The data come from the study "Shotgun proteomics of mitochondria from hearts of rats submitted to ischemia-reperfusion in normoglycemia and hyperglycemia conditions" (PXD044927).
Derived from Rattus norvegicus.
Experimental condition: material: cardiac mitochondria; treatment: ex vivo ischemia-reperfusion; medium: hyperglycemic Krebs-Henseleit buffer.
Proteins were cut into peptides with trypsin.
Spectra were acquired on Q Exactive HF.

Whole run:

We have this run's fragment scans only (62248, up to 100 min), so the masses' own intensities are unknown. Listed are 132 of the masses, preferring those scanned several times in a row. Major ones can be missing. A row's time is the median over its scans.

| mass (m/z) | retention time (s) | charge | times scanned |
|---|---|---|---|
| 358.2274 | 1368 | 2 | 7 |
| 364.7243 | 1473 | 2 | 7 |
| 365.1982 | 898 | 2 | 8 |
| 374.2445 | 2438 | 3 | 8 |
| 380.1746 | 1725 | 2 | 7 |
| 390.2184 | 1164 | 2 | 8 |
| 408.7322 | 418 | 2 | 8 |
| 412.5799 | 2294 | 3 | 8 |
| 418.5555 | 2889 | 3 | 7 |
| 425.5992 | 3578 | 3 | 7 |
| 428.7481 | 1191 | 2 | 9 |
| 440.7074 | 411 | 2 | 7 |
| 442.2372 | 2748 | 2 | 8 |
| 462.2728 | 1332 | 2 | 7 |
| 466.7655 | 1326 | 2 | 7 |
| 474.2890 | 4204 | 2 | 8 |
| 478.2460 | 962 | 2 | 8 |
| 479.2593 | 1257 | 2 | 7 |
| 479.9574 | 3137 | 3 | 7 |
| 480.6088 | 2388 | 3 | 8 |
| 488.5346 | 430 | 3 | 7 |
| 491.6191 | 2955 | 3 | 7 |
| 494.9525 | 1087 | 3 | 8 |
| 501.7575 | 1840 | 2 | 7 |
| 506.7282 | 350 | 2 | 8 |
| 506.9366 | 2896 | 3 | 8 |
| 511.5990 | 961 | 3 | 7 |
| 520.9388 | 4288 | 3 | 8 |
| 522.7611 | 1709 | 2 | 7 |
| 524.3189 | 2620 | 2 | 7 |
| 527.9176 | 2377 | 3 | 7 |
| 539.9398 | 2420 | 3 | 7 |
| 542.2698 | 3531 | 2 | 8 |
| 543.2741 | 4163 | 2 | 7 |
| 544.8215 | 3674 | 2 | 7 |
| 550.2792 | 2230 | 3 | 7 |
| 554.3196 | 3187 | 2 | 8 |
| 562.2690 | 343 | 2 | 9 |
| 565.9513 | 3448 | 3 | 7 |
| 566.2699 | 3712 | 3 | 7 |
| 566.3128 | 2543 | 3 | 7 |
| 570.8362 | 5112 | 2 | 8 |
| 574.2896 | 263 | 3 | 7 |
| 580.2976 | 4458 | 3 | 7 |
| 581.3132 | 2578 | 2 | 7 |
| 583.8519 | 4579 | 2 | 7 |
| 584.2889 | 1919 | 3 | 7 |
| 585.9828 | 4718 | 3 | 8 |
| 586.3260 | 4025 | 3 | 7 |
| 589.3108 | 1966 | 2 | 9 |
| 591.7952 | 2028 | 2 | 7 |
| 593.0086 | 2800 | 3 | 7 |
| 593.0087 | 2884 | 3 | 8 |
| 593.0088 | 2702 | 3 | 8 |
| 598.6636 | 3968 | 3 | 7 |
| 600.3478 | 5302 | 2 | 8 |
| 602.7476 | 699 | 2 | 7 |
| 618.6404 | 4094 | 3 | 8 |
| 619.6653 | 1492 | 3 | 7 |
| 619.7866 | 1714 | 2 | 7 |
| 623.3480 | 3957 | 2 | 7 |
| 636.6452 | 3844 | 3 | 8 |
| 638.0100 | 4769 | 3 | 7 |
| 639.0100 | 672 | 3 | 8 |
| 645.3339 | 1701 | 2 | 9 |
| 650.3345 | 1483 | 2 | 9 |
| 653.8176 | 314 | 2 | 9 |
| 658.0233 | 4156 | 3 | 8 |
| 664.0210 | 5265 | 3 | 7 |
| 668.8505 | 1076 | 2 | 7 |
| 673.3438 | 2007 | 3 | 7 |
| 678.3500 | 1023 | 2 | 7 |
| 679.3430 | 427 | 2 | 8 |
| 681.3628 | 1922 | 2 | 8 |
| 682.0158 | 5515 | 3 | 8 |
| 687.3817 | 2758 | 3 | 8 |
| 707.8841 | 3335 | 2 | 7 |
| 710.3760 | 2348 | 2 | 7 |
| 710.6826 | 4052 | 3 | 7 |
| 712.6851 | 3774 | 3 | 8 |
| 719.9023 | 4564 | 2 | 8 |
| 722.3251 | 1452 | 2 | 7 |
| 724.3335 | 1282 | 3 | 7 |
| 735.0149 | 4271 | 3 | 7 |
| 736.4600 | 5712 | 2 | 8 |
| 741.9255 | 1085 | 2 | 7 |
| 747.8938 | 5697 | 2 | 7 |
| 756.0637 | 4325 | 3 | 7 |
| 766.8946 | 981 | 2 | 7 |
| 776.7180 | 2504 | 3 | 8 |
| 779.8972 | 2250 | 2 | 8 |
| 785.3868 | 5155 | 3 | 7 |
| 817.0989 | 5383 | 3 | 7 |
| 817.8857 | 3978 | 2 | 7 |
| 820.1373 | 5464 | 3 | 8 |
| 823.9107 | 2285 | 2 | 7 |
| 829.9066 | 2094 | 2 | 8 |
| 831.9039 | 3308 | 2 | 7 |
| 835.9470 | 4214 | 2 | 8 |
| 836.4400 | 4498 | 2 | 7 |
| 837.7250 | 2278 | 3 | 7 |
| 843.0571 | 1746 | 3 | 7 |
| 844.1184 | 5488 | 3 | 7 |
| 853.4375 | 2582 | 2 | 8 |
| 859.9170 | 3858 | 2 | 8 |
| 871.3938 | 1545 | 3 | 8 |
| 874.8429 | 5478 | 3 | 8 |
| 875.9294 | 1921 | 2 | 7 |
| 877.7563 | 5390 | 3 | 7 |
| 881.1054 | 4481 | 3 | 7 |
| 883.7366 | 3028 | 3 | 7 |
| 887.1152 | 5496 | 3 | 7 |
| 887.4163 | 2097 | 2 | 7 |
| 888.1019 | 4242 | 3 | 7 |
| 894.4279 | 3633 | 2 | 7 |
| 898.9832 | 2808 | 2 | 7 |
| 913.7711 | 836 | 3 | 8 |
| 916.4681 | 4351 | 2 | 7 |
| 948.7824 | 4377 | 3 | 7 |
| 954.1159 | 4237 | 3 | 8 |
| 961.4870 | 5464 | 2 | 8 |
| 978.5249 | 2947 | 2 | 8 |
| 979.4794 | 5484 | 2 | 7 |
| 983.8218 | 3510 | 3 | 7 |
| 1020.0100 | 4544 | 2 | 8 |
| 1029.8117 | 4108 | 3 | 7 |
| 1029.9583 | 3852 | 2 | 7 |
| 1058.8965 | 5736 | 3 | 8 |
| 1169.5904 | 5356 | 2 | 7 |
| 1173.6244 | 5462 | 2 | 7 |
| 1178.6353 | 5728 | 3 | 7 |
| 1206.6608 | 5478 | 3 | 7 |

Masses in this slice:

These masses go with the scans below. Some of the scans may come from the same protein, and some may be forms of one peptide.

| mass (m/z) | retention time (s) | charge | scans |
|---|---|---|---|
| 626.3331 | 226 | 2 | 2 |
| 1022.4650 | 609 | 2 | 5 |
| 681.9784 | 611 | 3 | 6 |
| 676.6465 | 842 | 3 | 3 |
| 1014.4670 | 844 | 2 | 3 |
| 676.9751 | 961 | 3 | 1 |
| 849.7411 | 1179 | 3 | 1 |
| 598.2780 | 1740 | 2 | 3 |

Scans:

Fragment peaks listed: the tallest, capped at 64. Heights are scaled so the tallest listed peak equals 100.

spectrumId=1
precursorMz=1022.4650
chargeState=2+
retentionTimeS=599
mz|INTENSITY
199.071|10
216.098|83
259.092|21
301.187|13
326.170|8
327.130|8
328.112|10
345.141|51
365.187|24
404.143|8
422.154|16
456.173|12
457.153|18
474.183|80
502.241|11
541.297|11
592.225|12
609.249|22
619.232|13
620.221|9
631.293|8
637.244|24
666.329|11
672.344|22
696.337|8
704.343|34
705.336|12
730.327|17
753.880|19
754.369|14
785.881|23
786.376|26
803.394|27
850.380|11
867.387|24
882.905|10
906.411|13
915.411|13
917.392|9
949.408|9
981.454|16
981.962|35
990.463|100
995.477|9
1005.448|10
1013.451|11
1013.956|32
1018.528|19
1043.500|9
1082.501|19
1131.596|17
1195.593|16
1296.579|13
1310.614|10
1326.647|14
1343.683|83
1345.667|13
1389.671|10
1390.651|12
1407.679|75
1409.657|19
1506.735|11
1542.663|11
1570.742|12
Ion assignments: b2-NH3 (199.071) | b2 (216.098) | internal EE (259.092) | y3-CH4SO (301.187) | internal PDL (326.170) | b3-H2O (327.130) | b3-NH3 (328.112) | b3 (345.141) | y3 (365.187) | internal EEY-H2O (404.143) | internal EEY (422.154) | b4-H2O (456.173) | b4-NH3 (457.153) | b4 (474.183) | y4 (502.241) | internal PDLSK (541.297) | a5 (609.249) | b5-H2O (619.232) | b5-NH3 (620.221) | b5 (637.244) | y6-CH4SO (666.329) | y12-CH4SO 2+ (672.344) | y12 2+ (704.343) | y6 (730.327) | y13 2+ (785.881) | y13 2+ 13C (786.376) | y7-CH4SO (803.394) | y14 2+ (850.380) | y7 (867.387) | y15-NH3 2+ (906.411) | b16 2+ (949.408) | precursor-CH4SO 2+ (990.463) | y8 (995.477) | precursor-H2O 2+ (1013.451) | precursor-NH3 2+ (1013.956) | y9 (1082.501) | y10-CH4SO (1131.596) | y10 (1195.593) | b11-H2O (1296.579) | y11 (1310.614) | y12-CH4SO (1343.683) | y12-H2O (1389.671) | y12-NH3 (1390.651) | y12 (1407.679) | y13-CH4SO (1506.735) | b13 (1542.663) | y13 (1570.742)
Top hit: SQEEYPDLSKHNNHM[Oxidation]AK (prob. 0.99)
From: a variant or close relative of Creatine kinase M-type (Ckm, P00564)

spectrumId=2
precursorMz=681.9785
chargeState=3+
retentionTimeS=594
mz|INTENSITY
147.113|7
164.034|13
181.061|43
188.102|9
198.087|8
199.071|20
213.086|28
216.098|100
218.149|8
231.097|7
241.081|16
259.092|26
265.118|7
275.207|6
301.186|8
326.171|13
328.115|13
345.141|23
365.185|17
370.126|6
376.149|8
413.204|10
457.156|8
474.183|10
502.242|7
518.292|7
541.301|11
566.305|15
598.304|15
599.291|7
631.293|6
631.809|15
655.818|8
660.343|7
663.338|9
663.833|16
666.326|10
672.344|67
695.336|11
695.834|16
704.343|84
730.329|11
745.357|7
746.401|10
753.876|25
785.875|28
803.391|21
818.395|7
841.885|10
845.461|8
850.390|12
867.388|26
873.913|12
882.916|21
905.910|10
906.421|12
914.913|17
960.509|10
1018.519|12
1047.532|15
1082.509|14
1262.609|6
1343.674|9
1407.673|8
The same neutral mass as scan 1, in a different charge state and at about the same time. The peaks in common include that scan's y4, y6, y7, y9, y12, y12 2+, y13 2+ and y14 2+.
Ion assignments: y1 (147.113) | a2 (188.102) | b2-H2O (198.087) | b2-NH3 (199.071) | internal PD (213.086) | b2 (216.098) | y2 (218.149) | internal EE-CO (231.097) | internal EE-H2O (241.081) | internal EE (259.092) | y3-CH4SO (301.186) | internal PDL (326.171) | b3-NH3 (328.115) | b3 (345.141) | y3 (365.185) | internal YPD (376.149) | internal PDLS (413.204) | b4-NH3 (457.156) | b4 (474.183) | y4 (502.242) | internal PDLSK (541.301) | y10-CH4SO 2+ (566.305) | y10 2+ (598.304) | y11 2+ (655.818) | y6-CH4SO (666.326) | y12-CH4SO 2+ (672.344) | y12-H2O 2+ (695.336) | y12-NH3 2+ (695.834) | y12 2+ (704.343) | y6 (730.329) | y13-CH4SO 2+ (753.876) | y13 2+ (785.875) | y7-CH4SO (803.391) | y14-CH4SO 2+ (818.395) | y14-NH3 2+ (841.885) | y14 2+ (850.390) | y7 (867.388) | y15-CH4SO 2+ (882.916) | y15-H2O 2+ (905.910) | y15 2+ (914.913) | y9-CH4SO (1018.519) | y9 (1082.509) | y12-CH4SO (1343.674) | y12 (1407.673)
Top hit: SQEEYPDLSKHNNHM[Oxidation]AK (prob. 0.99)
From: a variant or close relative of Creatine kinase M-type (Ckm, P00564)

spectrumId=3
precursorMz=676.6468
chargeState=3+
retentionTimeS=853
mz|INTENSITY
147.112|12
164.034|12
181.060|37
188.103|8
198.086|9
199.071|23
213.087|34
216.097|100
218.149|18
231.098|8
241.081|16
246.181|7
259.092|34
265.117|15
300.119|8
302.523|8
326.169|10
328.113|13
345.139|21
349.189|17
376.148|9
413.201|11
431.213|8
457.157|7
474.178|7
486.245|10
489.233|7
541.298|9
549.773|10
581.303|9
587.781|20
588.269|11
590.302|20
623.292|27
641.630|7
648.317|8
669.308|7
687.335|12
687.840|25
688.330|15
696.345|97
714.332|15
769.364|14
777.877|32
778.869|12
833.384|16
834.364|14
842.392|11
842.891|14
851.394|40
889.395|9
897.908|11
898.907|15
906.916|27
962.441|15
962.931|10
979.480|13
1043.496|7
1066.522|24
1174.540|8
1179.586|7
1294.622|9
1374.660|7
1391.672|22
Relative to scan 2, this peptide measures about 16.00 Da lighter. The peaks in common include that scan's b2, b3, b4, y1 and y2. Moved by the same mass: scan 2's y3 to 349.189, y4 to 486.245, y6 to 714.332, y7 to 851.394, y9 to 1066.522.
Ion assignments: y1 (147.112) | a2 (188.103) | b2-H2O (198.086) | b2-NH3 (199.071) | internal PD (213.087) | b2 (216.097) | y2 (218.149) | internal EE-CO (231.098) | internal EE-H2O (241.081) | internal EE (259.092) | internal PDL (326.169) | b3-NH3 (328.113) | b3 (345.139) | y3 (349.189) | internal YPD (376.148) | internal PDLS (413.201) | b4-NH3 (457.157) | b4 (474.178) | y4 (486.245) | internal YPDL (489.233) | internal PDLSK (541.298) | y10-H2O 2+ (581.303) | y10 2+ (590.302) | y12-H2O 2+ (687.335) | y12-NH3 2+ (687.840) | y12 2+ (696.345) | y6 (714.332) | y13-NH3 2+ (769.364) | y13 2+ (777.877) | y14-H2O 2+ (833.384) | y7-NH3 (834.364) | y14 2+ (842.392) | y14 2+ 13C (842.891) | y7 (851.394) | y15-H2O 2+ (897.908) | y15 2+ (906.916) | y16-NH3 2+ (962.441) | y8 (979.480) | y9 (1066.522) | y10 (1179.586) | y11 (1294.622) | y12-NH3 (1374.660) | y12 (1391.672)
Top hit: SQEEYPDLSKHNNHMAK (prob. 0.99)
From: a variant or close relative of Creatine kinase M-type (Ckm, P00564)

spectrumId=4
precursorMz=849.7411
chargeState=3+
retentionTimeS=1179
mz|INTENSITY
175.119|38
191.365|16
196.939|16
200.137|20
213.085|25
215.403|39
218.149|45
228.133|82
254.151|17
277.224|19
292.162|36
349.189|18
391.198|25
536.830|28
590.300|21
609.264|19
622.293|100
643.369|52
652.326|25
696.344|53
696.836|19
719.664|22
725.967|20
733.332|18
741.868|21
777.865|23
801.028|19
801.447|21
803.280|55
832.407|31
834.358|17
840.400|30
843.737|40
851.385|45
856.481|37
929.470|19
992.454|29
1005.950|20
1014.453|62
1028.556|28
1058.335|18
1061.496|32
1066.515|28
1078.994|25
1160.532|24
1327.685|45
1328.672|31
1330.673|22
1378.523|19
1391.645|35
Ion assignments: a2 (200.137) | y2 (218.149) | b2 (228.133) | y3 (349.189) | b3 (391.198) | y10 2+ (590.300) | y12 2+ (696.344) | y13 2+ (777.865) | y7-NH3 (834.358) | precursor-NH3 3+ (843.737) | y7 (851.385) | b8 (992.454) | y17-NH3 2+ (1005.950) | y17 2+ (1014.453) | y9 (1066.515)
Top hit: LNYKSQEEYPDLSKHNNHMAK selected as M+1 (prob. 0.99)
From: a variant or close relative of Creatine kinase M-type (Ckm, P00564)

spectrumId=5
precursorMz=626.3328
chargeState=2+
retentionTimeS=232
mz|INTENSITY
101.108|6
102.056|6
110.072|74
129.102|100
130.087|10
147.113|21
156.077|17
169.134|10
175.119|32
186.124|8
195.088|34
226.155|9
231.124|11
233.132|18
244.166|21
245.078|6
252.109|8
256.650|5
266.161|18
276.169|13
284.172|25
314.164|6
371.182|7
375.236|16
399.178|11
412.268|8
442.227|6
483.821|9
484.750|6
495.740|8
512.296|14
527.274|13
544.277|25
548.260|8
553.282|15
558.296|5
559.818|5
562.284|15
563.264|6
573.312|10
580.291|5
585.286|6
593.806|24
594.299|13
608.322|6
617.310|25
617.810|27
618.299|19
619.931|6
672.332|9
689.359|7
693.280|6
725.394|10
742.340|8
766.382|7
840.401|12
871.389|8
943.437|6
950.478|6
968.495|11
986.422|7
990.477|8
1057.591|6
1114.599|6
Ion assignments: K immonium (101.108) | H immonium (110.072) | y1-H2O (129.102) | y1-NH3 (130.087) | y1 (147.113) | b2 (195.088) | b3 (252.109) | y2-H2O (266.161) | y2 (284.172) | a4 (371.182) | b4 (399.178) | y3 (412.268) | internal KPTD (442.227) | b9 2+ (484.750) | b5 (527.274) | b10-H2O 2+ (544.277) | b10 2+ (553.282) | y6 (725.394) | b8 (840.401) | b9-H2O (950.478) | b9 (968.495) | y9 (1057.591) | y10 (1114.599)
Top hit: HGGFKPTDKHK (prob. 0.99)
From: a variant or close relative of Creatine kinase M-type (Ckm, P00564)

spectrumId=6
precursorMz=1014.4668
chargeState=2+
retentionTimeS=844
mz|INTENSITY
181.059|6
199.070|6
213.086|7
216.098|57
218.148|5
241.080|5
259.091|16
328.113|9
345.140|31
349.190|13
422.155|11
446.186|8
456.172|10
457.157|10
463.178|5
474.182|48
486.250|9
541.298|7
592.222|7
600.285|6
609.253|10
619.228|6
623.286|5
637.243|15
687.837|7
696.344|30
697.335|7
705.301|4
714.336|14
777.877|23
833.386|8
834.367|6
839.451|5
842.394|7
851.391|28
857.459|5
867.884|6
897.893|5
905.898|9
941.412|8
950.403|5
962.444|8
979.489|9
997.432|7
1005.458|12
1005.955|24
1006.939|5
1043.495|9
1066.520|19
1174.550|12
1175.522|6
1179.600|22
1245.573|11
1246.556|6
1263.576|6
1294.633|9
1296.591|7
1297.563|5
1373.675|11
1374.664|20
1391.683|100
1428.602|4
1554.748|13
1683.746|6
The same neutral mass as scan 3, at another charge and at about the same time. Shared peaks include scan 3's y8, y9, y10, y11, y12, y12 2+, y13 2+ and y14 2+.
Ion assignments: b2-NH3 (199.070) | internal PD (213.086) | b2 (216.098) | y2 (218.148) | internal EE-H2O (241.080) | internal EE (259.091) | b3-NH3 (328.113) | b3 (345.140) | y3 (349.190) | internal EEY (422.155) | a4 (446.186) | b4-H2O (456.172) | b4-NH3 (457.157) | b4 (474.182) | y4 (486.250) | internal PDLSK (541.298) | y5 (600.285) | a5 (609.253) | b5-H2O (619.228) | b5 (637.243) | y12-NH3 2+ (687.837) | y12 2+ (696.344) | y6 (714.336) | y13 2+ (777.877) | y14-H2O 2+ (833.386) | y7-NH3 (834.367) | y14 2+ (842.394) | y7 (851.391) | b15 2+ (905.898) | b16 2+ (941.412) | y8 (979.489) | precursor-H2O 2+ (1005.458) | precursor-NH3 2+ (1005.955) | y9 (1066.520) | y10 (1179.600) | y11 (1294.633) | b11-H2O (1296.591) | b11-NH3 (1297.563) | y12-H2O (1373.675) | y12-NH3 (1374.664) | y12 (1391.683) | y13 (1554.748)
Top hit: SQEEYPDLSKHNNHMAK (prob. 0.99)
From: a variant or close relative of Creatine kinase M-type (Ckm, P00564)

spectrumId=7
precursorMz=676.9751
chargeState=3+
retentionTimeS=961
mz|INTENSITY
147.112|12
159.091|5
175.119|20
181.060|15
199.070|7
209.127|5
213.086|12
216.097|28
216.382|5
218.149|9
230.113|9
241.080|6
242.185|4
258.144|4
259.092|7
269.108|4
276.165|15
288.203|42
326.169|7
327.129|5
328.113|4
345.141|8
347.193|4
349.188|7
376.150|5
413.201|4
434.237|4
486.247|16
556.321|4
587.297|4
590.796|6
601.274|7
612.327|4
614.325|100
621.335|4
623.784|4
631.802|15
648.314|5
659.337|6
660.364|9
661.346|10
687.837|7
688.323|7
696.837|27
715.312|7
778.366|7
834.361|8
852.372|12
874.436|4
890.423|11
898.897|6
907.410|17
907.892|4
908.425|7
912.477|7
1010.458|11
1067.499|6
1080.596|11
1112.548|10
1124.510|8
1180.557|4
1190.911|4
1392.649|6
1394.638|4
Compared with scan 6, the neutral mass is about 0.98 Da heavier. Recurring here: scan 6's b2, b3, y2, y3 and y4. Shifted by that mass: scan 6's y5 to 601.274, y6 to 715.312, y7 to 852.372, y9 to 1067.499, y12 to 1392.649.
Ion assignments: y1 (147.112) | b2-NH3 (199.070) | b2 (216.097) | y2 (218.149) | internal PDL (326.169) | b3-H2O (327.129) | b3-NH3 (328.113) | b3 (345.141) | y3 (349.188) | internal YPD (376.150) | internal PDLS (413.201) | y4 (486.247) | y10 2+ (590.796) | y5 (601.274) | y11 2+ (648.314) | y12-H2O 2+ (687.837) | y12-NH3 2+ (688.323) | y12 2+ (696.837) | y6 (715.312) | y13 2+ (778.366) | y7 (852.372) | y15-NH3 2+ (898.897) | y15 2+ (907.410) | y9 (1067.499) | y12 (1392.649)
Top hit: SQEEYPDLSKHNN[Deamidated]HMAK (prob. 0.95)
From: a variant or close relative of Creatine kinase M-type (Ckm, P00564)

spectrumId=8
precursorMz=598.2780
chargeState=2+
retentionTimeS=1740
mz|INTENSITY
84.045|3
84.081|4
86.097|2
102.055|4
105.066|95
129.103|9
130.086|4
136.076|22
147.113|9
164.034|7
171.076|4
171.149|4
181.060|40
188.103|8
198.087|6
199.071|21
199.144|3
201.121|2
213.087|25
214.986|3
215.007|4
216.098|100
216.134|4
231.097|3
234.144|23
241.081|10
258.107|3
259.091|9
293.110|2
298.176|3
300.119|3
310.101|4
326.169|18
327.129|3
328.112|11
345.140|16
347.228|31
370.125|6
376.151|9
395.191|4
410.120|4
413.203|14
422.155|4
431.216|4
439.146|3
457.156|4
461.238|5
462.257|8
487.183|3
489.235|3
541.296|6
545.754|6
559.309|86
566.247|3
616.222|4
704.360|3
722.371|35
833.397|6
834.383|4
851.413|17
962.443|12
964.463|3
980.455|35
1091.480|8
Against scan 3, this peptide measures about 832.38 Da lighter. Shared peaks include scan 3's b2, b3 and y1. Moved by the same mass: scan 3's y9 to 234.144 (y2 here), y11 to 462.257 (y4 here), y12 to 559.309 (y5 here).
Ion assignments: E-H2O immonium (84.045) | K-NH3 immonium (84.081) | L/I immonium (86.097) | E immonium (102.055) | y1-H2O (129.103) | y1-NH3 (130.086) | Y immonium (136.076) | y1 (147.113) | a2 (188.103) | b2-H2O (198.087) | b2-NH3 (199.071) | internal LS (201.121) | internal PD (213.087) | b2 (216.098) | y2-H2O (216.134) | internal EE-CO (231.097) | y2 (234.144) | internal EE-H2O (241.081) | internal QE (258.107) | internal EE (259.091) | internal EY (293.110) | internal PDL (326.169) | b3-H2O (327.129) | b3-NH3 (328.112) | b3 (345.140) | y3 (347.228) | internal YPD (376.151) | internal PDLS (413.203) | internal EEY (422.155) | b4-NH3 (457.156) | y4 (462.257) | internal YPDL (489.235) | y5-H2O (541.296) | y9-H2O 2+ (545.754) | y5 (559.309) | y6-H2O (704.360) | y6 (722.371) | y7-H2O (833.397) | y7-NH3 (834.383) | y7 (851.413) | y8-H2O (962.443) | y8 (980.455) | y9-NH3 (1091.480)
Top hit: SQEEYPDLSK (prob. 0.99)
From: a variant or close relative of Creatine kinase M-type (Ckm, P00564)

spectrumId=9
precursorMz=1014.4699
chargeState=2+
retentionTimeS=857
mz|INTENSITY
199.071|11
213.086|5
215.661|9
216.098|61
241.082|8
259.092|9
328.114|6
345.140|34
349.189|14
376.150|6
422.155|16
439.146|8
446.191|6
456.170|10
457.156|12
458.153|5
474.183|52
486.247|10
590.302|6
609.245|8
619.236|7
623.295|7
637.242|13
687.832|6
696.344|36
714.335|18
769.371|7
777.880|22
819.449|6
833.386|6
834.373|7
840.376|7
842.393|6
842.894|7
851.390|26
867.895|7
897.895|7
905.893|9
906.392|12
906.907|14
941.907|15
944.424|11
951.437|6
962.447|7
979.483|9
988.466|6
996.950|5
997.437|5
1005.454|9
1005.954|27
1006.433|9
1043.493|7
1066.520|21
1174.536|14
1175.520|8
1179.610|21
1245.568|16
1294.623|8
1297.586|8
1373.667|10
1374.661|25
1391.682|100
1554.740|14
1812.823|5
Same precursor as scan 6 and at about the same time. Shared peaks include that scan's y9, y10, y11, y12, y12 2+, y13, y13 2+ and y14 2+.
Ion assignments: b2-NH3 (199.071) | internal PD (213.086) | b2 (216.098) | internal EE-H2O (241.082) | internal EE (259.092) | b3-NH3 (328.114) | b3 (345.140) | y3 (349.189) | internal YPD (376.150) | internal EEY (422.155) | b4-H2O (456.170) | b4-NH3 (457.156) | b4 (474.183) | y4 (486.247) | y10 2+ (590.302) | a5 (609.245) | b5-H2O (619.236) | b5 (637.242) | y12-NH3 2+ (687.832) | y12 2+ (696.344) | y6 (714.335) | y13-NH3 2+ (769.371) | y13 2+ (777.880) | y14-H2O 2+ (833.386) | y7-NH3 (834.373) | b14 2+ (840.376) | y14 2+ (842.393) | y14 2+ 13C (842.894) | y7 (851.390) | b15 2+ (905.893) | b15 2+ 13C (906.392) | y15 2+ (906.907) | y8-NH3 (962.447) | y8 (979.483) | precursor-H2O 2+ (1005.454) | precursor-NH3 2+ (1005.954) | y9 (1066.520) | y10 (1179.610) | y11 (1294.623) | y12-H2O (1373.667) | y12-NH3 (1374.661) | y12 (1391.682) | y13 (1554.740) | y15 (1812.823)
Top hit: SQEEYPDLSKHNNHMAK (prob. 0.99)
From: a variant or close relative of Creatine kinase M-type (Ckm, P00564)

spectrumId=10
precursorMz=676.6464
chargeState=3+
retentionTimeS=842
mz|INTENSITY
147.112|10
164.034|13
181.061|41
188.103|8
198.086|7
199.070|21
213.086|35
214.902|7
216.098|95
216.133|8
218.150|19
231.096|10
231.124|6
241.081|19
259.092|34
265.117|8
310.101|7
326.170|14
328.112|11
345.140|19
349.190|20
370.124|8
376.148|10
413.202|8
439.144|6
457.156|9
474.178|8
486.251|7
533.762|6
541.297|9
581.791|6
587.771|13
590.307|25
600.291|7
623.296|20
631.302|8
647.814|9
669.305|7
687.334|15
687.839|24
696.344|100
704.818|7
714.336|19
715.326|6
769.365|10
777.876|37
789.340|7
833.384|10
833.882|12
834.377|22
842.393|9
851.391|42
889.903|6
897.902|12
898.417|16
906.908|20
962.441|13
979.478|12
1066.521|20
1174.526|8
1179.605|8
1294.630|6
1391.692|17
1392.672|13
Same precursor as scan 3 and at about the same time. The peaks in common include that scan's y10, y10 2+, y11, y12, y12 2+, y13 2+, y14 2+ and y15 2+.
Ion assignments: y1 (147.112) | a2 (188.103) | b2-H2O (198.086) | b2-NH3 (199.070) | internal PD (213.086) | b2 (216.098) | internal SK (216.133) | y2 (218.150) | internal EE-CO (231.096) | internal EE-H2O (241.081) | internal EE (259.092) | internal PDL (326.170) | b3-NH3 (328.112) | b3 (345.140) | y3 (349.190) | internal YPD (376.148) | internal PDLS (413.202) | b4-NH3 (457.156) | b4 (474.178) | y4 (486.251) | y9 2+ (533.762) | internal PDLSK (541.297) | y10-NH3 2+ (581.791) | y10 2+ (590.307) | y5 (600.291) | y11 2+ (647.814) | y12-H2O 2+ (687.334) | y12-NH3 2+ (687.839) | y12 2+ (696.344) | y6 (714.336) | y13-NH3 2+ (769.365) | y13 2+ (777.876) | y14-H2O 2+ (833.384) | y14-NH3 2+ (833.882) | y7-NH3 (834.377) | y14 2+ (842.393) | y7 (851.391) | y15-H2O 2+ (897.902) | y15-NH3 2+ (898.417) | y15 2+ (906.908) | y16-NH3 2+ (962.441) | y8 (979.478) | y9 (1066.521) | y10 (1179.605) | y11 (1294.630) | y12 (1391.692)
Top hit: SQEEYPDLSKHNNHMAK (prob. 0.99)
From: a variant or close relative of Creatine kinase M-type (Ckm, P00564)

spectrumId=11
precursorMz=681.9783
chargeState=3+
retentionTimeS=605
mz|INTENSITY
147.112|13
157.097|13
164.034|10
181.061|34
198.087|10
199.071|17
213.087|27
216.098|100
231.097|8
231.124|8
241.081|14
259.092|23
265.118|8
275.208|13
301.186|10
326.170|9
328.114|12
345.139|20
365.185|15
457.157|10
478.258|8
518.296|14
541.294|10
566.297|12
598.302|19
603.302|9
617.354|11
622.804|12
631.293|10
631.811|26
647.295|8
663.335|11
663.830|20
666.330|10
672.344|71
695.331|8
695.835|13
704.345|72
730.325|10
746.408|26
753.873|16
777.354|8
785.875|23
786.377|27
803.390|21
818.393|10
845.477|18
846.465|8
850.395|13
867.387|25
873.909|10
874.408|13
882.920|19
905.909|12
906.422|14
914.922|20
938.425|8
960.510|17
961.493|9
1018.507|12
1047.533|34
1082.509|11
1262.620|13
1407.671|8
Same precursor as scan 2 and at about the same time. The peaks in common include scan 2's y7, y9, y10 2+, y12, y12 2+, y13 2+, y14 2+ and y15 2+.
Ion assignments: y1 (147.112) | b2-H2O (198.087) | b2-NH3 (199.071) | internal PD (213.087) | b2 (216.098) | internal EE-CO (231.097) | internal EE-H2O (241.081) | internal EE (259.092) | y3-CH4SO (301.186) | internal PDL (326.170) | b3-NH3 (328.114) | b3 (345.139) | y3 (365.185) | b4-NH3 (457.157) | internal PDLSK (541.294) | y10 2+ (598.302) | y6-CH4SO (666.330) | y12-CH4SO 2+ (672.344) | y12-H2O 2+ (695.331) | y12-NH3 2+ (695.835) | y12 2+ (704.345) | y6 (730.325) | y13-CH4SO 2+ (753.873) | y13-NH3 2+ (777.354) | y13 2+ (785.875) | y13 2+ 13C (786.377) | y7-CH4SO (803.390) | y14-CH4SO 2+ (818.393) | y14 2+ (850.395) | y7 (867.387) | y15-CH4SO 2+ (882.920) | y15-H2O 2+ (905.909) | y15 2+ (914.922) | y9 (1082.509) | y12 (1407.671)
Top hit: SQEEYPDLSKHNNHM[Oxidation]AK (prob. 0.99)
From: a variant or close relative of Creatine kinase M-type (Ckm, P00564)

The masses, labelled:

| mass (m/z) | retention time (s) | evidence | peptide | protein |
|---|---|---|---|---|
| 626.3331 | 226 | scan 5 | HGGFKPTDKHK | a variant or close relative of Ckm |
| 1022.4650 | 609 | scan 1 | SQEEYPDLSKHNNHM[Oxidation]AK | a variant or close relative of Ckm |
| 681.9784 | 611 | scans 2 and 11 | SQEEYPDLSKHNNHM[Oxidation]AK | a variant or close relative of Ckm |
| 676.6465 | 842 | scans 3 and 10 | SQEEYPDLSKHNNHMAK | a variant or close relative of Ckm |
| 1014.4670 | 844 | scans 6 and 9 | SQEEYPDLSKHNNHMAK | a variant or close relative of Ckm |
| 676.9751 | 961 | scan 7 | SQEEYPDLSKHNN[Deamidated]HMAK | a variant or close relative of Ckm |
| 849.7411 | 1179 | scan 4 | LNYKSQEEYPDLSKHNNHMAK selected as M+1 | a variant or close relative of Ckm |
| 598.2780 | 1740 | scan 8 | SQEEYPDLSK | a variant or close relative of Ckm |

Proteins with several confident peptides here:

- Scans 1, 2, 3, 4, 5, 6, 7, 8, 9, 10 and 11: 4 peptides of Creatine kinase M-type (Ckm, P00564) or of its close relatives.